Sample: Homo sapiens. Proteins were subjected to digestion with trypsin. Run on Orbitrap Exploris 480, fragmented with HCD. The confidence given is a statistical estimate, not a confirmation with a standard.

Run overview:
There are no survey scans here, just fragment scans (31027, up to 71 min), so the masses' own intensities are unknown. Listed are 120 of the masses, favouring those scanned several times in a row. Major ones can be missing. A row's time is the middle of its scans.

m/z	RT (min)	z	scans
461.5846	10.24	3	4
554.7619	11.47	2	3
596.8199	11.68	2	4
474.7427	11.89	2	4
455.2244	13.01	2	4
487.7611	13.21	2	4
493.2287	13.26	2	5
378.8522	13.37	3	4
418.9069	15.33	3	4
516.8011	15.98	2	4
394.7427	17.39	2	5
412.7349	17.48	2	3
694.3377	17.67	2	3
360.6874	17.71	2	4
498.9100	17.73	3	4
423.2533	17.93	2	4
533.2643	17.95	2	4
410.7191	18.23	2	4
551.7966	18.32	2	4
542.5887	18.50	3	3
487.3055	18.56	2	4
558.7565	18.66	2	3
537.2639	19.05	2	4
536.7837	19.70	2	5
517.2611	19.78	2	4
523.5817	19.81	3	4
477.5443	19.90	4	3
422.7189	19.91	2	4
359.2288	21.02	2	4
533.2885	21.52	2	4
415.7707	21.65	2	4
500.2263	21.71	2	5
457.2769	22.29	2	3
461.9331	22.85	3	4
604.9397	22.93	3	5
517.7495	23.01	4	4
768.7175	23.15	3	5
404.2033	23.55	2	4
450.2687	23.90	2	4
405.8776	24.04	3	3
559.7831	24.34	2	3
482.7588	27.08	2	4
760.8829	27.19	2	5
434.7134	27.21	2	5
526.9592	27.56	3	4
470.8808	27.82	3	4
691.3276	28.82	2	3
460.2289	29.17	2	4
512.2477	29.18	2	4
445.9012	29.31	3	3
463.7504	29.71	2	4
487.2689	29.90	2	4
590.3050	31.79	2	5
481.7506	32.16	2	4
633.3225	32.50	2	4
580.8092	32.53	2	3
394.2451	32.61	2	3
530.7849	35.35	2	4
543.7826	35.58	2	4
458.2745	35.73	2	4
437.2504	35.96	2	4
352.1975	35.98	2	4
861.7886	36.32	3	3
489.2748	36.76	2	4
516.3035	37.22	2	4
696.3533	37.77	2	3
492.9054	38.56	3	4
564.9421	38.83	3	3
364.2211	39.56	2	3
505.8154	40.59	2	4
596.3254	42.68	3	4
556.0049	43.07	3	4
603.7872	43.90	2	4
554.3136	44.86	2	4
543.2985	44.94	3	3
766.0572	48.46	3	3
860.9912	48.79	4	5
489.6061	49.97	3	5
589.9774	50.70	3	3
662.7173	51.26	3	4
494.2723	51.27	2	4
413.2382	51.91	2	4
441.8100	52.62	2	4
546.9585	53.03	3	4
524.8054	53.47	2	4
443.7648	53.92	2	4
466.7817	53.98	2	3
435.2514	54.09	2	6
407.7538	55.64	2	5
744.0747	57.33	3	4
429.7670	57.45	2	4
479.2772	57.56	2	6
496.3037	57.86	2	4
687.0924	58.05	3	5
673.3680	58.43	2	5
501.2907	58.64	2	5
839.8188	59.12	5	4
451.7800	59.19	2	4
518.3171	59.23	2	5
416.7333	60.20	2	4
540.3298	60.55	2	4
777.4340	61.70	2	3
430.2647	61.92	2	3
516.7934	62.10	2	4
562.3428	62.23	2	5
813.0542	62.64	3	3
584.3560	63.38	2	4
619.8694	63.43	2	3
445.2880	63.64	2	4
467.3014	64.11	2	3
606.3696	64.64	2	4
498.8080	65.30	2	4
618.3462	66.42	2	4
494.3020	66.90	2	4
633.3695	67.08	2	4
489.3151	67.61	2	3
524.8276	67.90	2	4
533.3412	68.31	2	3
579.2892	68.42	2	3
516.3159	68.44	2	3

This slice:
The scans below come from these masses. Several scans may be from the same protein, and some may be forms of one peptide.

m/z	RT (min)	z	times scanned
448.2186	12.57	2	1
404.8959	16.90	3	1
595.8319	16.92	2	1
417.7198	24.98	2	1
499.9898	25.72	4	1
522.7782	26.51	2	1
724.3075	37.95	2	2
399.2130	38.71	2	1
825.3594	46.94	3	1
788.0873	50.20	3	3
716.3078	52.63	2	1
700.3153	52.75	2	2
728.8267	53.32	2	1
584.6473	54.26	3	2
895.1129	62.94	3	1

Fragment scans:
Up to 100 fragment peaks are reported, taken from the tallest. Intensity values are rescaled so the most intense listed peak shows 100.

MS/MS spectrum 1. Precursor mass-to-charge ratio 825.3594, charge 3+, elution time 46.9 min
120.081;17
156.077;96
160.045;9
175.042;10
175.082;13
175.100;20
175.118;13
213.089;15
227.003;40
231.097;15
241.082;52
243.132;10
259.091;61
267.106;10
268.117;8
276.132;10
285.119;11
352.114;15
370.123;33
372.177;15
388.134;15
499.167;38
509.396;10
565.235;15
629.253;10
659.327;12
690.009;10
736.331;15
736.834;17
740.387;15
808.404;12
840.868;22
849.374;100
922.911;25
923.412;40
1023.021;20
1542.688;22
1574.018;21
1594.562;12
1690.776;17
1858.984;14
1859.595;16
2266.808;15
Candidate: EEEELFPESERPEMLSEQEH
Conf.: 0.90
Source protein: Poly(U)-binding-splicing factor PUF60 (PUF60, Q9UHX1)
Labelled peaks: 120.081: Imm-F, 156.077: y1+, 231.097: a2+, 241.082: b2-H2O+, 243.132: internal EL, 259.091: b2+, 267.106: y2-H2O+, 285.119: y2+, 370.123: b3-H2O+, 372.177: internal EEL, 388.134: b3+, 499.167: b4-H2O+, 629.253: y5+, 736.331: y12++, 736.834: b12++, 840.868: y14-NH3++, 849.374: y14++, 922.911: y15++, 923.412: b15++

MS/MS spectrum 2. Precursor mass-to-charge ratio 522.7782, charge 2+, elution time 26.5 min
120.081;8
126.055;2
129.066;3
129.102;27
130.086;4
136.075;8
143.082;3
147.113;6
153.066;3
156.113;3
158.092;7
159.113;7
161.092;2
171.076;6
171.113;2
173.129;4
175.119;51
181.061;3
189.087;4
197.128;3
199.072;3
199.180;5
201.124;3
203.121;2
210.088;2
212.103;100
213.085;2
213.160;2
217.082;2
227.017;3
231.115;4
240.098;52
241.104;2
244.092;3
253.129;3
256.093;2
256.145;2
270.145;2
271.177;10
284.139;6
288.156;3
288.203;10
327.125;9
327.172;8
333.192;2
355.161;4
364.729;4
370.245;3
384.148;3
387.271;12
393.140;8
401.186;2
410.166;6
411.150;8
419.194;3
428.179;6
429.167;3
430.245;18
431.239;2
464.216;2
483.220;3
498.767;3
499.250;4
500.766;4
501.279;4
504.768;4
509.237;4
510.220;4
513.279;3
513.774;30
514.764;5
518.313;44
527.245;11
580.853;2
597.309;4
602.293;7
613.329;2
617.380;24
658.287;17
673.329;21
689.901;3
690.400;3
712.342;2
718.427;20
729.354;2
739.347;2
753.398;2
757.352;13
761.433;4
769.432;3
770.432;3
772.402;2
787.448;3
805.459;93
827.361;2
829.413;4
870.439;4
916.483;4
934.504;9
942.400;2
Candidate: QE[Dehydrated]STVMVLR
Conf.: 0.80
Source protein: Poly(U)-binding-splicing factor PUF60 (PUF60, Q9UHX1), if the peptide is right
Labelled peaks: 158.092: y1-NH3+, 161.092: internal ST-CO, 171.076: internal E[Dehydrated]S-CO, 173.129: internal TV-CO, 175.119: y1+, 181.061: internal E[Dehydrated]S-H2O, 189.087: internal ST, 199.072: internal E[Dehydrated]S, 201.124: internal TV, 203.121: internal VM-CO, 212.103: a2+, 213.160: internal VL, 231.115: internal VM, 240.098: b2+, 270.145: internal STV-H2O, 271.177: y2-NH3+, 288.156: internal STV, 288.203: y2+, 370.245: y3-NH3+, 387.271: y3+, 410.166: b4-H2O+, 411.150: b4-NH3+, 419.194: internal STVM, 428.179: b4+, 499.250: a5+, 509.237: b5-H2O+, 510.220: b5-NH3+, 513.774: precursor-H2O++, 518.313: y4+, 527.245: b5+, 617.380: y5+, 658.287: b6+, 718.427: y6+, 739.347: b7-H2O+, 757.352: b7+, 787.448: y7-H2O+, 805.459: y7+, 870.439: b8+, 916.483: y8+

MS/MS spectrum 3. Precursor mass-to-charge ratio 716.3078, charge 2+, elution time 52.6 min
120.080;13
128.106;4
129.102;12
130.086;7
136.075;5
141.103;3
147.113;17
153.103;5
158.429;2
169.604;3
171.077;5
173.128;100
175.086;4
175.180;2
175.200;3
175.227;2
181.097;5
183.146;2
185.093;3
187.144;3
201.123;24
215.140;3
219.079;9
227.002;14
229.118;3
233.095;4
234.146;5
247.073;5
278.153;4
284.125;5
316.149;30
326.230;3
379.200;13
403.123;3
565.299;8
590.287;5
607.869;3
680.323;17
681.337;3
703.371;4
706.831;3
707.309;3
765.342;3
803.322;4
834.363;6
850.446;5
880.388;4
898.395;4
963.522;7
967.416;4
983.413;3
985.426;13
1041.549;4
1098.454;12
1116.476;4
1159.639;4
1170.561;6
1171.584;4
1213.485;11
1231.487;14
Candidate: SIDMSW[Dioxidation]DSVTMK
Conf.: 0.90
Source protein: Poly(U)-binding-splicing factor PUF60 (PUF60, Q9UHX1)
Labelled peaks: 129.102: y1-H2O+, 130.086: y1-NH3+, 147.113: y1+, 173.128: a2+, 201.123: b2+, 219.079: internal MS, 229.118: internal ID, 233.095: internal TM, 247.073: internal DM, 278.153: y2+, 316.149: b3+, 379.200: y3+, 565.299: y5+, 680.323: y6+, 707.309: precursor-H2O++, 880.388: y7-H2O+, 898.395: y7+, 967.416: y8-H2O+, 985.426: y8+, 1098.454: y9-H2O+, 1116.476: y9+, 1213.485: y10-H2O+, 1231.487: y10+

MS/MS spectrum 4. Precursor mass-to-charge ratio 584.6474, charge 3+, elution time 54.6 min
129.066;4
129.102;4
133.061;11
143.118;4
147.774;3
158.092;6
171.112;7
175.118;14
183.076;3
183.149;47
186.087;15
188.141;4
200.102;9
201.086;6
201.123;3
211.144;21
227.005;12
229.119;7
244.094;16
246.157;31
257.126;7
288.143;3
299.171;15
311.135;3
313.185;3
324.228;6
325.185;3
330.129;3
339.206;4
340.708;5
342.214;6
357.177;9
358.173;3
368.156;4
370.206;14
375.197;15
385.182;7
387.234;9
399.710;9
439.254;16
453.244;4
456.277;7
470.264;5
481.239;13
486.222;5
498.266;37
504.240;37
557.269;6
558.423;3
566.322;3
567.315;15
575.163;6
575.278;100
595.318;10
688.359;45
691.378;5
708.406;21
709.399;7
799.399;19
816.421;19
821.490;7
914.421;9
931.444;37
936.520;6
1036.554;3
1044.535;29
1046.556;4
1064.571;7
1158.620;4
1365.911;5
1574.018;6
Candidate: IGQAQPIIDQLAEEAR
Conf.: 0.99
Source protein: Poly(U)-binding-splicing factor PUF60 (PUF60, Q9UHX1)
Labelled peaks: 143.118: a2+, 158.092: y1-NH3+, 171.112: b2+, 175.118: y1+, 183.076: internal AE-H2O, 183.149: internal PI-CO, 186.087: internal GQ, 200.102: internal QA, 201.086: internal AE, 201.123: internal ID-CO, 211.144: internal PI, 229.119: internal ID, 244.094: internal DQ, 246.157: y2+, 257.126: internal GQA, 288.143: y5++, 299.171: b3+, 313.185: internal QLA, 324.228: internal PII, 330.129: internal AEE, 342.214: a4+, 357.177: internal IDQ, 358.173: y3-NH3+, 370.206: b4+, 375.197: y3+, 385.182: internal GQAQ, 399.710: y7-H2O++, 439.254: internal PIID, 481.239: b5-NH3+, 498.266: b5+, 504.240: y4+, 557.269: y5-H2O+, 567.315: internal PIIDQ, 575.278: y5+, 595.318: b6+, 688.359: y6+, 691.378: b7-NH3+, 708.406: b7+, 799.399: y7-NH3+, 816.421: y7+, 821.490: b8+, 914.421: y8-NH3+, 931.444: y8+, 936.520: b9+, 1044.535: y9+, 1046.556: b10-H2O+, 1064.571: b10+

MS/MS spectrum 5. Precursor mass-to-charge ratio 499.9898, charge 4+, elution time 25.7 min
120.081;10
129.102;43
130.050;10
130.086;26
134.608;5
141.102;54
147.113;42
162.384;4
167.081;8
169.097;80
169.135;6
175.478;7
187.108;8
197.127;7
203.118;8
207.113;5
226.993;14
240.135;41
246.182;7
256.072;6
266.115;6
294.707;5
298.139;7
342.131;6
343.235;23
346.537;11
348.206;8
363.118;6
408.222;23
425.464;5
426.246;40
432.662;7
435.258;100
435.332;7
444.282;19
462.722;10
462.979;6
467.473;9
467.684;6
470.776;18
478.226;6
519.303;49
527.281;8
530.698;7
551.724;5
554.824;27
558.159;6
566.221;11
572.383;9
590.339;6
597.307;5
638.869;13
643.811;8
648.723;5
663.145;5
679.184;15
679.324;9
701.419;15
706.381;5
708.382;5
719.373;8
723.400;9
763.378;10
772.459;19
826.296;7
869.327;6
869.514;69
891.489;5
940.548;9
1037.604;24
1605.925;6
Candidate: not identified

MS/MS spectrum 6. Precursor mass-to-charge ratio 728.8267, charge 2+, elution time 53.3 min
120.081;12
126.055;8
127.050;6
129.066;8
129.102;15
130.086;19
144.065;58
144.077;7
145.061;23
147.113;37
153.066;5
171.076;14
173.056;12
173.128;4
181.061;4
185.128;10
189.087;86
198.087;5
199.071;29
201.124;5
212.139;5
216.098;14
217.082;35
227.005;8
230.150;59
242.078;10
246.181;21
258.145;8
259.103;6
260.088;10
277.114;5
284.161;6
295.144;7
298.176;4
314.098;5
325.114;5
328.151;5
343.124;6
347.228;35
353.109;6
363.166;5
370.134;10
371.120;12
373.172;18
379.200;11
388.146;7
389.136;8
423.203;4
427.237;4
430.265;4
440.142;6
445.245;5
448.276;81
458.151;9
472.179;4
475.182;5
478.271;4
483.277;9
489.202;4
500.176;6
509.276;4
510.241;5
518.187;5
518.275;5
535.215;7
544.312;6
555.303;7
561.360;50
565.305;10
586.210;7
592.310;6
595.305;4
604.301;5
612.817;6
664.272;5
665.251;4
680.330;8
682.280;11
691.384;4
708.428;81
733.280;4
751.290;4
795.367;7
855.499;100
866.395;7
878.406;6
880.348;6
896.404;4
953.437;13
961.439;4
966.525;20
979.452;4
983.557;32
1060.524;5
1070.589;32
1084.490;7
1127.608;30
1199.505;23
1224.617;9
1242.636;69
Against scan 3, the neutral mass is about 25.04 Da heavier. The peaks in common include that scan's y1+, y3+, y5+ and y6+.
Candidate: [Carbamidomethyl]-SIDMSWDSVTMK
Conf.: 0.85
Source protein: Poly(U)-binding-splicing factor PUF60 (PUF60, Q9UHX1)
Labelled peaks: 129.102: y1-H2O+, 130.086: y1-NH3+, 145.061: b1+, 147.113: y1+, 230.150: a2+, 258.145: b2+, 373.172: b3+, 379.200: y3+, 478.271: y4+, 565.305: y5+, 680.330: y6+, 866.395: y7+, 953.437: y8+, 1084.490: y9+, 1199.505: y10+

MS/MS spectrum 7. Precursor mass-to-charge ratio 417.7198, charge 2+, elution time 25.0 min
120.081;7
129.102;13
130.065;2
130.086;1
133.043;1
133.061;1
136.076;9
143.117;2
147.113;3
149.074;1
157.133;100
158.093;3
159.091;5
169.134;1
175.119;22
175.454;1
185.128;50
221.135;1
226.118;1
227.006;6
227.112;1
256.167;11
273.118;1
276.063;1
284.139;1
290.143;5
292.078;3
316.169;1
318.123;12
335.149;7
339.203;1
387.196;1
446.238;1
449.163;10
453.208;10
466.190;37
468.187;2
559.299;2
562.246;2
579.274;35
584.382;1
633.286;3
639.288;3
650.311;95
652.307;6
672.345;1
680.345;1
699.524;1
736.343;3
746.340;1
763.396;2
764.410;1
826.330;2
Candidate: ALAIMC[Carbamidomethyl]R
Conf.: 0.99
Source protein: Poly(U)-binding-splicing factor PUF60 (PUF60, Q9UHX1)
Labelled peaks: 133.043: Imm-C(cam), 157.133: a2+, 158.093: y1-NH3+, 175.119: y1+, 185.128: b2+, 256.167: b3+, 290.143: y4++, 292.078: internal MC[Carbamidomethyl], 316.169: internal AIM, 318.123: y2-NH3+, 335.149: y2+, 449.163: y3-NH3+, 466.190: y3+, 562.246: y4-NH3+, 579.274: y4+, 633.286: y5-NH3+, 650.311: y5+, 763.396: y6+

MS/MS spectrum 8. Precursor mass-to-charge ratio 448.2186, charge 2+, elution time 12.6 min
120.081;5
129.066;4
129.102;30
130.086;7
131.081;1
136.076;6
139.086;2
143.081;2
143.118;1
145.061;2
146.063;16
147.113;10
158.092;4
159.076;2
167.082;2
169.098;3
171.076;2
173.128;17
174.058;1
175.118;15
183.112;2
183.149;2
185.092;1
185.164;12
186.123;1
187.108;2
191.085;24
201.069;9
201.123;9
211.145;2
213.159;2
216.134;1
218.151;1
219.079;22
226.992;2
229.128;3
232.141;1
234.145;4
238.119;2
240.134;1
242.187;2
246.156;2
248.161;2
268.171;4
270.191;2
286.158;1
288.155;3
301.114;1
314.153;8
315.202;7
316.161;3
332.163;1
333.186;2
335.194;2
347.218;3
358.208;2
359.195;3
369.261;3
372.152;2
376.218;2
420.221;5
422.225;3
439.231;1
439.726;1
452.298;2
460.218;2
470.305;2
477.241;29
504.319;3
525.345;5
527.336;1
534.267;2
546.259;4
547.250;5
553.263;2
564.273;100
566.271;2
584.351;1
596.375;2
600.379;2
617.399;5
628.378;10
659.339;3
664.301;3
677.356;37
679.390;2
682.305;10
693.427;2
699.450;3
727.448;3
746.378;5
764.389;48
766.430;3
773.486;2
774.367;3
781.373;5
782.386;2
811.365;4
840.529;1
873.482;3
Candidate: MSISGSSAR
Conf.: 0.99
Source protein: Poly(U)-binding-splicing factor PUF60 (PUF60, Q9UHX1)
Labelled peaks: 131.081: internal SA-CO, 145.061: internal SG, 158.092: y1-NH3+, 159.076: internal SA, 173.128: internal SI-CO, 175.118: y1+, 183.112: internal SI-H2O, 191.085: a2+, 201.069: b2-H2O+, 201.123: internal SI, 219.079: b2+, 229.128: y2-NH3+, 246.156: y2+, 288.155: internal SIS, 314.153: b3-H2O+, 316.161: y3-NH3+, 332.163: b3+, 333.186: y3+, 420.221: y4+, 460.218: y5-NH3+, 477.241: y5+, 546.259: y6-H2O+, 547.250: y6-NH3+, 564.273: y6+, 659.339: y7-H2O+, 677.356: y7+, 746.378: y8-H2O+, 764.389: y8+

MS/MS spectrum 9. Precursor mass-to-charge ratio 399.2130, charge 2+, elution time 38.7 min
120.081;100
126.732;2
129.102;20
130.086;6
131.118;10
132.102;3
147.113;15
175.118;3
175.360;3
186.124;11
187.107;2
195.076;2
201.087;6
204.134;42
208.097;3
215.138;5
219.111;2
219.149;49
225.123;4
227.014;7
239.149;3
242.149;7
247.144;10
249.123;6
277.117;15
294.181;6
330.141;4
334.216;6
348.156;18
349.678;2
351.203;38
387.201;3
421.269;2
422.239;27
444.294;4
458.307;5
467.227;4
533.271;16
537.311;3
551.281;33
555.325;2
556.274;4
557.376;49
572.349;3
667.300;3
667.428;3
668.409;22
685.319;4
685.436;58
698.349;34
Candidate: VFEAFGK
Conf.: 0.99
Source protein: Poly(U)-binding-splicing factor PUF60 (PUF60, Q9UHX1)
Labelled peaks: 120.081: Imm-F, 129.102: y1-H2O+, 130.086: y1-NH3+, 147.113: y1+, 186.124: y2-H2O+, 187.107: y2-NH3+, 201.087: internal EA, 204.134: y2+, 219.111: internal AF, 219.149: a2+, 247.144: b2+, 249.123: internal FE-CO, 277.117: internal FE, 348.156: internal FEA, 349.678: y6++, 351.203: y3+, 422.239: y4+, 533.271: y5-H2O+, 551.281: y5+, 698.349: y6+

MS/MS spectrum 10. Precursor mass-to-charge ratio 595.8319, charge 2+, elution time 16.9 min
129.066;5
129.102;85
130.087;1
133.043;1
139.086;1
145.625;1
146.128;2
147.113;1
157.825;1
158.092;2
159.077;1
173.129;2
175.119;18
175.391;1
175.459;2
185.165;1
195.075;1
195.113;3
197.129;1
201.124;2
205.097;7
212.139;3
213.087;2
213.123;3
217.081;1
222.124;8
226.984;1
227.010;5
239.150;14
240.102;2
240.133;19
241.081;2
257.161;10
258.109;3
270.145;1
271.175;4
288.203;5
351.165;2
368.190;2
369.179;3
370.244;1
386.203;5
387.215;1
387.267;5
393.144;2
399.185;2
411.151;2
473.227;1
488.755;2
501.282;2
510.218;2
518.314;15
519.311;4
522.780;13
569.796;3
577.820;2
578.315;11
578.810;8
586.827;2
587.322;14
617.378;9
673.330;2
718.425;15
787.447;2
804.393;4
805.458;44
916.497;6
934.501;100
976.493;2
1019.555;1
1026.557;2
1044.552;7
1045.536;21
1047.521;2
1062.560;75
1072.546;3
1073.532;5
Candidate: KQESTVMVLR
Conf.: 0.99
Source protein: Poly(U)-binding-splicing factor PUF60 (PUF60, Q9UHX1)
Labelled peaks: 158.092: y1-NH3+, 173.129: internal TV-CO, 175.119: y1+, 201.124: internal TV, 217.081: internal ES, 239.150: b2-H2O+, 240.133: b2-NH3+, 257.161: b2+, 258.109: internal QE, 271.175: y2-NH3+, 288.203: y2+, 368.190: b3-H2O+, 369.179: b3-NH3+, 370.244: y3-NH3+, 386.203: b3+, 387.267: y3+, 501.282: y4-NH3+, 518.314: y4+, 522.780: y9-H2O++, 586.827: precursor-H2O++, 587.322: precursor-NH3++, 617.378: y5+, 718.425: y6+, 787.447: y7-H2O+, 804.393: b7+, 805.458: y7+, 916.497: y8-H2O+, 934.501: y8+, 1044.552: y9-H2O+, 1045.536: y9-NH3+, 1062.560: y9+

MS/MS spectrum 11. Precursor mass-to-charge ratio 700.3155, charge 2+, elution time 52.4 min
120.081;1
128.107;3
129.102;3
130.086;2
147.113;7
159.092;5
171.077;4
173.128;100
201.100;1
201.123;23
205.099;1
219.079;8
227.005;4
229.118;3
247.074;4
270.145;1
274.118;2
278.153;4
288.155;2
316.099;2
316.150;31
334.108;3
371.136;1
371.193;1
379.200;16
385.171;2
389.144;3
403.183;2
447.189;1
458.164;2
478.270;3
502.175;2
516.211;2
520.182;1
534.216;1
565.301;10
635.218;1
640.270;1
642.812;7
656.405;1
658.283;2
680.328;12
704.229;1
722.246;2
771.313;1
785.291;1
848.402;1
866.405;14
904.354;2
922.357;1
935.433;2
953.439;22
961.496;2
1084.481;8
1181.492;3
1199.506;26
Compared with scan 6, the neutral mass is about 57.02 Da lighter. Shared peaks include that scan's y3+, y4+, y5+, y6+, y7+, y8+, y9+ and y10+. Moved by the same mass: that scan's b2+ to 201.123, b3+ to 316.150.
Candidate: SIDMSWDSVTMK
Conf.: 0.99
Source protein: Poly(U)-binding-splicing factor PUF60 (PUF60, Q9UHX1)
Labelled peaks: 129.102: y1-H2O+, 130.086: y1-NH3+, 147.113: y1+, 159.092: Imm-W, 173.128: a2+, 201.123: b2+, 219.079: internal MS, 229.118: internal ID, 247.074: internal DM, 274.118: internal SW, 278.153: y2+, 288.155: a3+, 316.099: internal DMS-H2O, 316.150: b3+, 334.108: internal DMS, 371.136: internal SWD-H2O, 379.200: y3+, 389.144: internal SWD, 403.183: internal DSVT, 447.189: b4+, 478.270: y4+, 516.211: b5-H2O+, 520.182: internal DMSW, 565.301: y5+, 680.328: y6+, 848.402: y7-H2O+, 866.405: y7+, 904.354: b8-H2O+, 922.357: b8+, 935.433: y8-H2O+, 953.439: y8+, 1084.481: y9+, 1181.492: y10-H2O+, 1199.506: y10+

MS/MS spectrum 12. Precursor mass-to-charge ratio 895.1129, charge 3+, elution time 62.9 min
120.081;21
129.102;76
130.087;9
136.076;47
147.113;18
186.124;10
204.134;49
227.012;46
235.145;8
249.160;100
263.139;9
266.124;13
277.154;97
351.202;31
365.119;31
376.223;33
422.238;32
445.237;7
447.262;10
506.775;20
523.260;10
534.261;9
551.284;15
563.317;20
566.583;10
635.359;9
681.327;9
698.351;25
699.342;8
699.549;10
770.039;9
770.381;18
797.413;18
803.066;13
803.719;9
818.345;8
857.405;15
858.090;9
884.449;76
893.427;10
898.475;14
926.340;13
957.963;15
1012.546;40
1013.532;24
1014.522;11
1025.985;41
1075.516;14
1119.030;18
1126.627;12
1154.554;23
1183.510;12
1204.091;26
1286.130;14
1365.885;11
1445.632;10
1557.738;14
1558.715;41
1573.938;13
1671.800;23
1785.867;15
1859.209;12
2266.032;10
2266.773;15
Against scan 9, the neutral mass is about 1885.91 Da heavier. Recurring here: that scan's y1+, y2+, y3+, y4+, y5+ and y6+.
Candidate: IYVASVHQDLSDDDIKSVFEAFGK
Conf.: 0.99
Source protein: Poly(U)-binding-splicing factor PUF60 (PUF60, Q9UHX1)
Labelled peaks: 120.081: Imm-F, 129.102: y1-H2O+, 130.087: y1-NH3+, 136.076: Imm-Y, 147.113: y1+, 186.124: y2-H2O+, 204.134: y2+, 235.145: internal YV-CO, 249.160: a2+, 263.139: internal YV, 266.124: internal HQ, 277.154: b2+, 351.202: y3+, 376.223: b3+, 422.238: y4+, 447.262: b4+, 506.775: y9++, 534.261: y5-NH3+, 551.284: y5+, 563.317: y10++, 681.327: y6-NH3+, 698.351: y6+, 770.039: y21+++, 797.413: y7+, 803.066: y22+++, 884.449: y8+, 893.427: y16++, 898.475: b8+, 1012.546: y9+, 1025.985: y18++, 1075.516: y19++, 1119.030: y20++, 1154.554: y21++, 1204.091: y22++, 1557.738: y14+, 1558.715: b14+, 1671.800: b15+, 1785.867: y16+

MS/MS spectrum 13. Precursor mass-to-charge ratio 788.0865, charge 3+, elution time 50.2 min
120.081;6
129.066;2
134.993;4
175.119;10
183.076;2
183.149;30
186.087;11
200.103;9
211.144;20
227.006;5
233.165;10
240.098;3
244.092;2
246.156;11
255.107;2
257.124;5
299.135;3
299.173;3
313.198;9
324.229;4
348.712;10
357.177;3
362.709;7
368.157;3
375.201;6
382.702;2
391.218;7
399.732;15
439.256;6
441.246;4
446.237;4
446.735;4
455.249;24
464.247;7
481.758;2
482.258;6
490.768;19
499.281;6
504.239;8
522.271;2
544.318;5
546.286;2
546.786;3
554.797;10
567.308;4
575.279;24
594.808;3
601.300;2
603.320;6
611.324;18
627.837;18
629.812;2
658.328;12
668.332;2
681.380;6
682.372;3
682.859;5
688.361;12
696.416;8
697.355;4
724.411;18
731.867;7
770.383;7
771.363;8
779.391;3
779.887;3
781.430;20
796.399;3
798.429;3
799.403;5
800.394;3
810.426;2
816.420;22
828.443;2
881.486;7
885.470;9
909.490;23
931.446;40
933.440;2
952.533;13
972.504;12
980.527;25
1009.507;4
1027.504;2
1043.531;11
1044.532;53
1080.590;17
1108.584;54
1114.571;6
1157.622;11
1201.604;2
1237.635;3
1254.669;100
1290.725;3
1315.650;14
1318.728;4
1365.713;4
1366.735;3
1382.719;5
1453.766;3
Against scan 4, this peptide measures about 610.32 Da heavier. Shared peaks include that scan's y2+, y3+, y4+, y5+, y6+, y7+, y8+ and y9+. Shifted by that mass: that scan's b2+ to 781.430 (b8+ here), b3+ to 909.490 (b9+ here), b4+ to 980.527 (b10+ here), b5+ to 1108.584 (b11+ here), b7+ to 1318.728 (b13+ here).
Candidate: VGRPSNIGQAQPIIDQLAEEAR
Conf.: 0.99
Source protein: Poly(U)-binding-splicing factor PUF60 (PUF60, Q9UHX1)
Labelled peaks: 175.119: y1+, 183.149: internal PI-CO, 186.087: internal GQ, 200.103: internal QA, 211.144: internal PI, 244.092: internal DQ, 246.156: y2+, 257.124: internal GQA, 299.135: internal PSN, 299.173: internal IGQ, 313.198: b3+, 324.229: internal PII, 357.177: internal IDQ, 362.709: b7++, 375.201: y3+, 382.702: b8-NH3++, 391.218: b8++, 439.256: internal PIID, 446.735: b9-NH3++, 455.249: b9++, 481.758: b10-H2O++, 482.258: b10-NH3++, 490.768: b10++, 504.239: y4+, 546.286: b11-NH3++, 546.786: b11-NH3++ iso1, 554.797: b11++, 575.279: y5+, 594.808: b12-NH3++, 603.320: b12++, 611.324: b6+, 627.837: y11++, 682.859: y12-H2O++, 688.361: y6+, 696.416: a7+, 724.411: b7+, 781.430: b8+, 799.403: y7-NH3+, 816.420: y7+, 909.490: b9+, 931.446: y8+, 952.533: a10+, 980.527: b10+, 1027.504: y9-NH3+, 1044.532: y9+, 1080.590: a11+, 1108.584: b11+, 1157.622: y10+, 1237.635: y11-NH3+, 1254.669: y11+, 1290.725: a13+, 1318.728: b13+, 1365.713: y12-NH3+, 1382.719: y12+, 1453.766: y13+

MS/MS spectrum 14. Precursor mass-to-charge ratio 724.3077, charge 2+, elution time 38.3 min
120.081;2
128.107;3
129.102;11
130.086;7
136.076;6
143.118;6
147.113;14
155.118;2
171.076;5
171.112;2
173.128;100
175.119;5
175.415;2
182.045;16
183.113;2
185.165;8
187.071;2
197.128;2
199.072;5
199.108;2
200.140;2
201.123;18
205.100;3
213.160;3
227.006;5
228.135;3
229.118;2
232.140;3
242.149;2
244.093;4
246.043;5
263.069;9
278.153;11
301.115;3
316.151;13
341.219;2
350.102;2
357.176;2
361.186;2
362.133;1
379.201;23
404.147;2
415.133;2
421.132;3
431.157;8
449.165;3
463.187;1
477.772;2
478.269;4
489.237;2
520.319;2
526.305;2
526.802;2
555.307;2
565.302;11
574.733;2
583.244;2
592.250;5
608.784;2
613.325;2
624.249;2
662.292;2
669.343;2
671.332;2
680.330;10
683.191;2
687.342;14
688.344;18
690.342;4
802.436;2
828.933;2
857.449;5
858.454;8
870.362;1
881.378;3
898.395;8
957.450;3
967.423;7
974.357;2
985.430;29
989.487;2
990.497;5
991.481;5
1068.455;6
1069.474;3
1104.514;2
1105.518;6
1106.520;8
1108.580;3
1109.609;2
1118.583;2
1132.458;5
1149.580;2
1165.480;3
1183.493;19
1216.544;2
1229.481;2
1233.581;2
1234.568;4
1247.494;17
Compared with scan 3, this peptide measures about 16.00 Da heavier. Shared peaks include that scan's b3+, y1+, y2+, y3+, y5+, y6+, y7+ and y8+. Moved by the same mass: scan 3's y9+ to 1132.458, y10+ to 1247.494.
Candidate: SIDM[Oxidation]SW[Dioxidation]DSVTMK
Conf.: 0.90
Source protein: Poly(U)-binding-splicing factor PUF60 (PUF60, Q9UHX1)
Labelled peaks: 129.102: y1-H2O+, 130.086: y1-NH3+, 147.113: y1+, 173.128: a2+, 183.113: b2-H2O+, 201.123: b2+, 229.118: internal ID, 263.069: internal DM[Oxidation], 278.153: y2+, 316.151: b3+, 350.102: internal DM[Oxidation]S, 379.201: y3+, 421.132: internal SW[Dioxidation]D, 463.187: b4+, 478.269: y4+, 565.302: y5+, 592.250: y10-CH4SO++, 624.249: y10++, 680.330: y6+, 881.378: y7-NH3+, 898.395: y7+, 967.423: y8-H2O+, 985.430: y8+, 1132.458: y9+, 1183.493: y10-CH4SO+, 1229.481: y10-H2O+, 1247.494: y10+

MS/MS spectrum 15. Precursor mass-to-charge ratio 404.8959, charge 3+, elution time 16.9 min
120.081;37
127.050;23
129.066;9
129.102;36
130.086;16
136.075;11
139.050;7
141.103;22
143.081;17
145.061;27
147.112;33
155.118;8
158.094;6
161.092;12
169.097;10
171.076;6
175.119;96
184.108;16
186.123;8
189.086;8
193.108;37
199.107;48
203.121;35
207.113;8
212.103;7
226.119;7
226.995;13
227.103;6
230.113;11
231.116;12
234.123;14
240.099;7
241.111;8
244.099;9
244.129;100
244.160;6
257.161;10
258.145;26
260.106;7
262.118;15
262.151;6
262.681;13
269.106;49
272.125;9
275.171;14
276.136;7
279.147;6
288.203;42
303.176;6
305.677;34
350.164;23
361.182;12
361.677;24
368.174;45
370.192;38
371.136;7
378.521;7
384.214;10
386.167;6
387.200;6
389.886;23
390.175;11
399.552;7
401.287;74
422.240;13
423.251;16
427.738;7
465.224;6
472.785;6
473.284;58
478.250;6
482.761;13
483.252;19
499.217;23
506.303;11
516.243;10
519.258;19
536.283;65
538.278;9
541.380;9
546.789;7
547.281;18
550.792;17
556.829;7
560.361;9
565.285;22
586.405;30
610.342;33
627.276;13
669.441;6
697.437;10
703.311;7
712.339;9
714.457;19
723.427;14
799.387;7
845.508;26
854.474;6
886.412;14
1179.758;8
Candidate: HMVMQK[Carbamidomethyl]LLR
Conf.: 0.90
Source protein: Poly(U)-binding-splicing factor PUF60 (PUF60, Q9UHX1)
Labelled peaks: 158.094: y1-NH3+, 175.119: y1+, 241.111: a2+, 269.106: b2+, 288.203: y2+, 350.164: b3-H2O+, 368.174: b3+, 401.287: y3+, 423.251: y6++, 472.785: y7++, 499.217: b4+, 586.405: y4+, 627.276: b5+, 697.437: y5-NH3+, 714.457: y5+, 845.508: y6+

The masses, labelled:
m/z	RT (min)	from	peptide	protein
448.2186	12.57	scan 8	MSISGSSAR	PUF60
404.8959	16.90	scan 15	HMVMQK[Carbamidomethyl]LLR	PUF60
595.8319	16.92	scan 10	KQESTVMVLR	PUF60
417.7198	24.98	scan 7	ALAIMC[Carbamidomethyl]R	PUF60
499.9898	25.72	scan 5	unknown	-
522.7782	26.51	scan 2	QE[Dehydrated]STVMVLR (uncertain)	PUF60, if the peptide is right
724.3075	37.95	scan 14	SIDM[Oxidation]SW[Dioxidation]DSVTMK	PUF60
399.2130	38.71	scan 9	VFEAFGK	PUF60
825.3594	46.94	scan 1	EEEELFPESERPEMLSEQEH	PUF60
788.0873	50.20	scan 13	VGRPSNIGQAQPIIDQLAEEAR	PUF60
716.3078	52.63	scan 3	SIDMSW[Dioxidation]DSVTMK	PUF60
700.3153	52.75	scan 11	SIDMSWDSVTMK	PUF60
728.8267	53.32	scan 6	[Carbamidomethyl]-SIDMSWDSVTMK	PUF60
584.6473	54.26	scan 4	IGQAQPIIDQLAEEAR	PUF60
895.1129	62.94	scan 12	IYVASVHQDLSDDDIKSVFEAFGK	PUF60

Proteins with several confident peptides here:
- Scans 1, 3, 4, 6, 7, 8, 9, 10, 11, 12, 13, 14 and 15: 10 peptides of Poly(U)-binding-splicing factor PUF60 (PUF60, Q9UHX1). These scans cover residues 124-130, 157-168, 202-223, 228-251 and 420-467 of its 559 residues. Scan 2 may belong here too.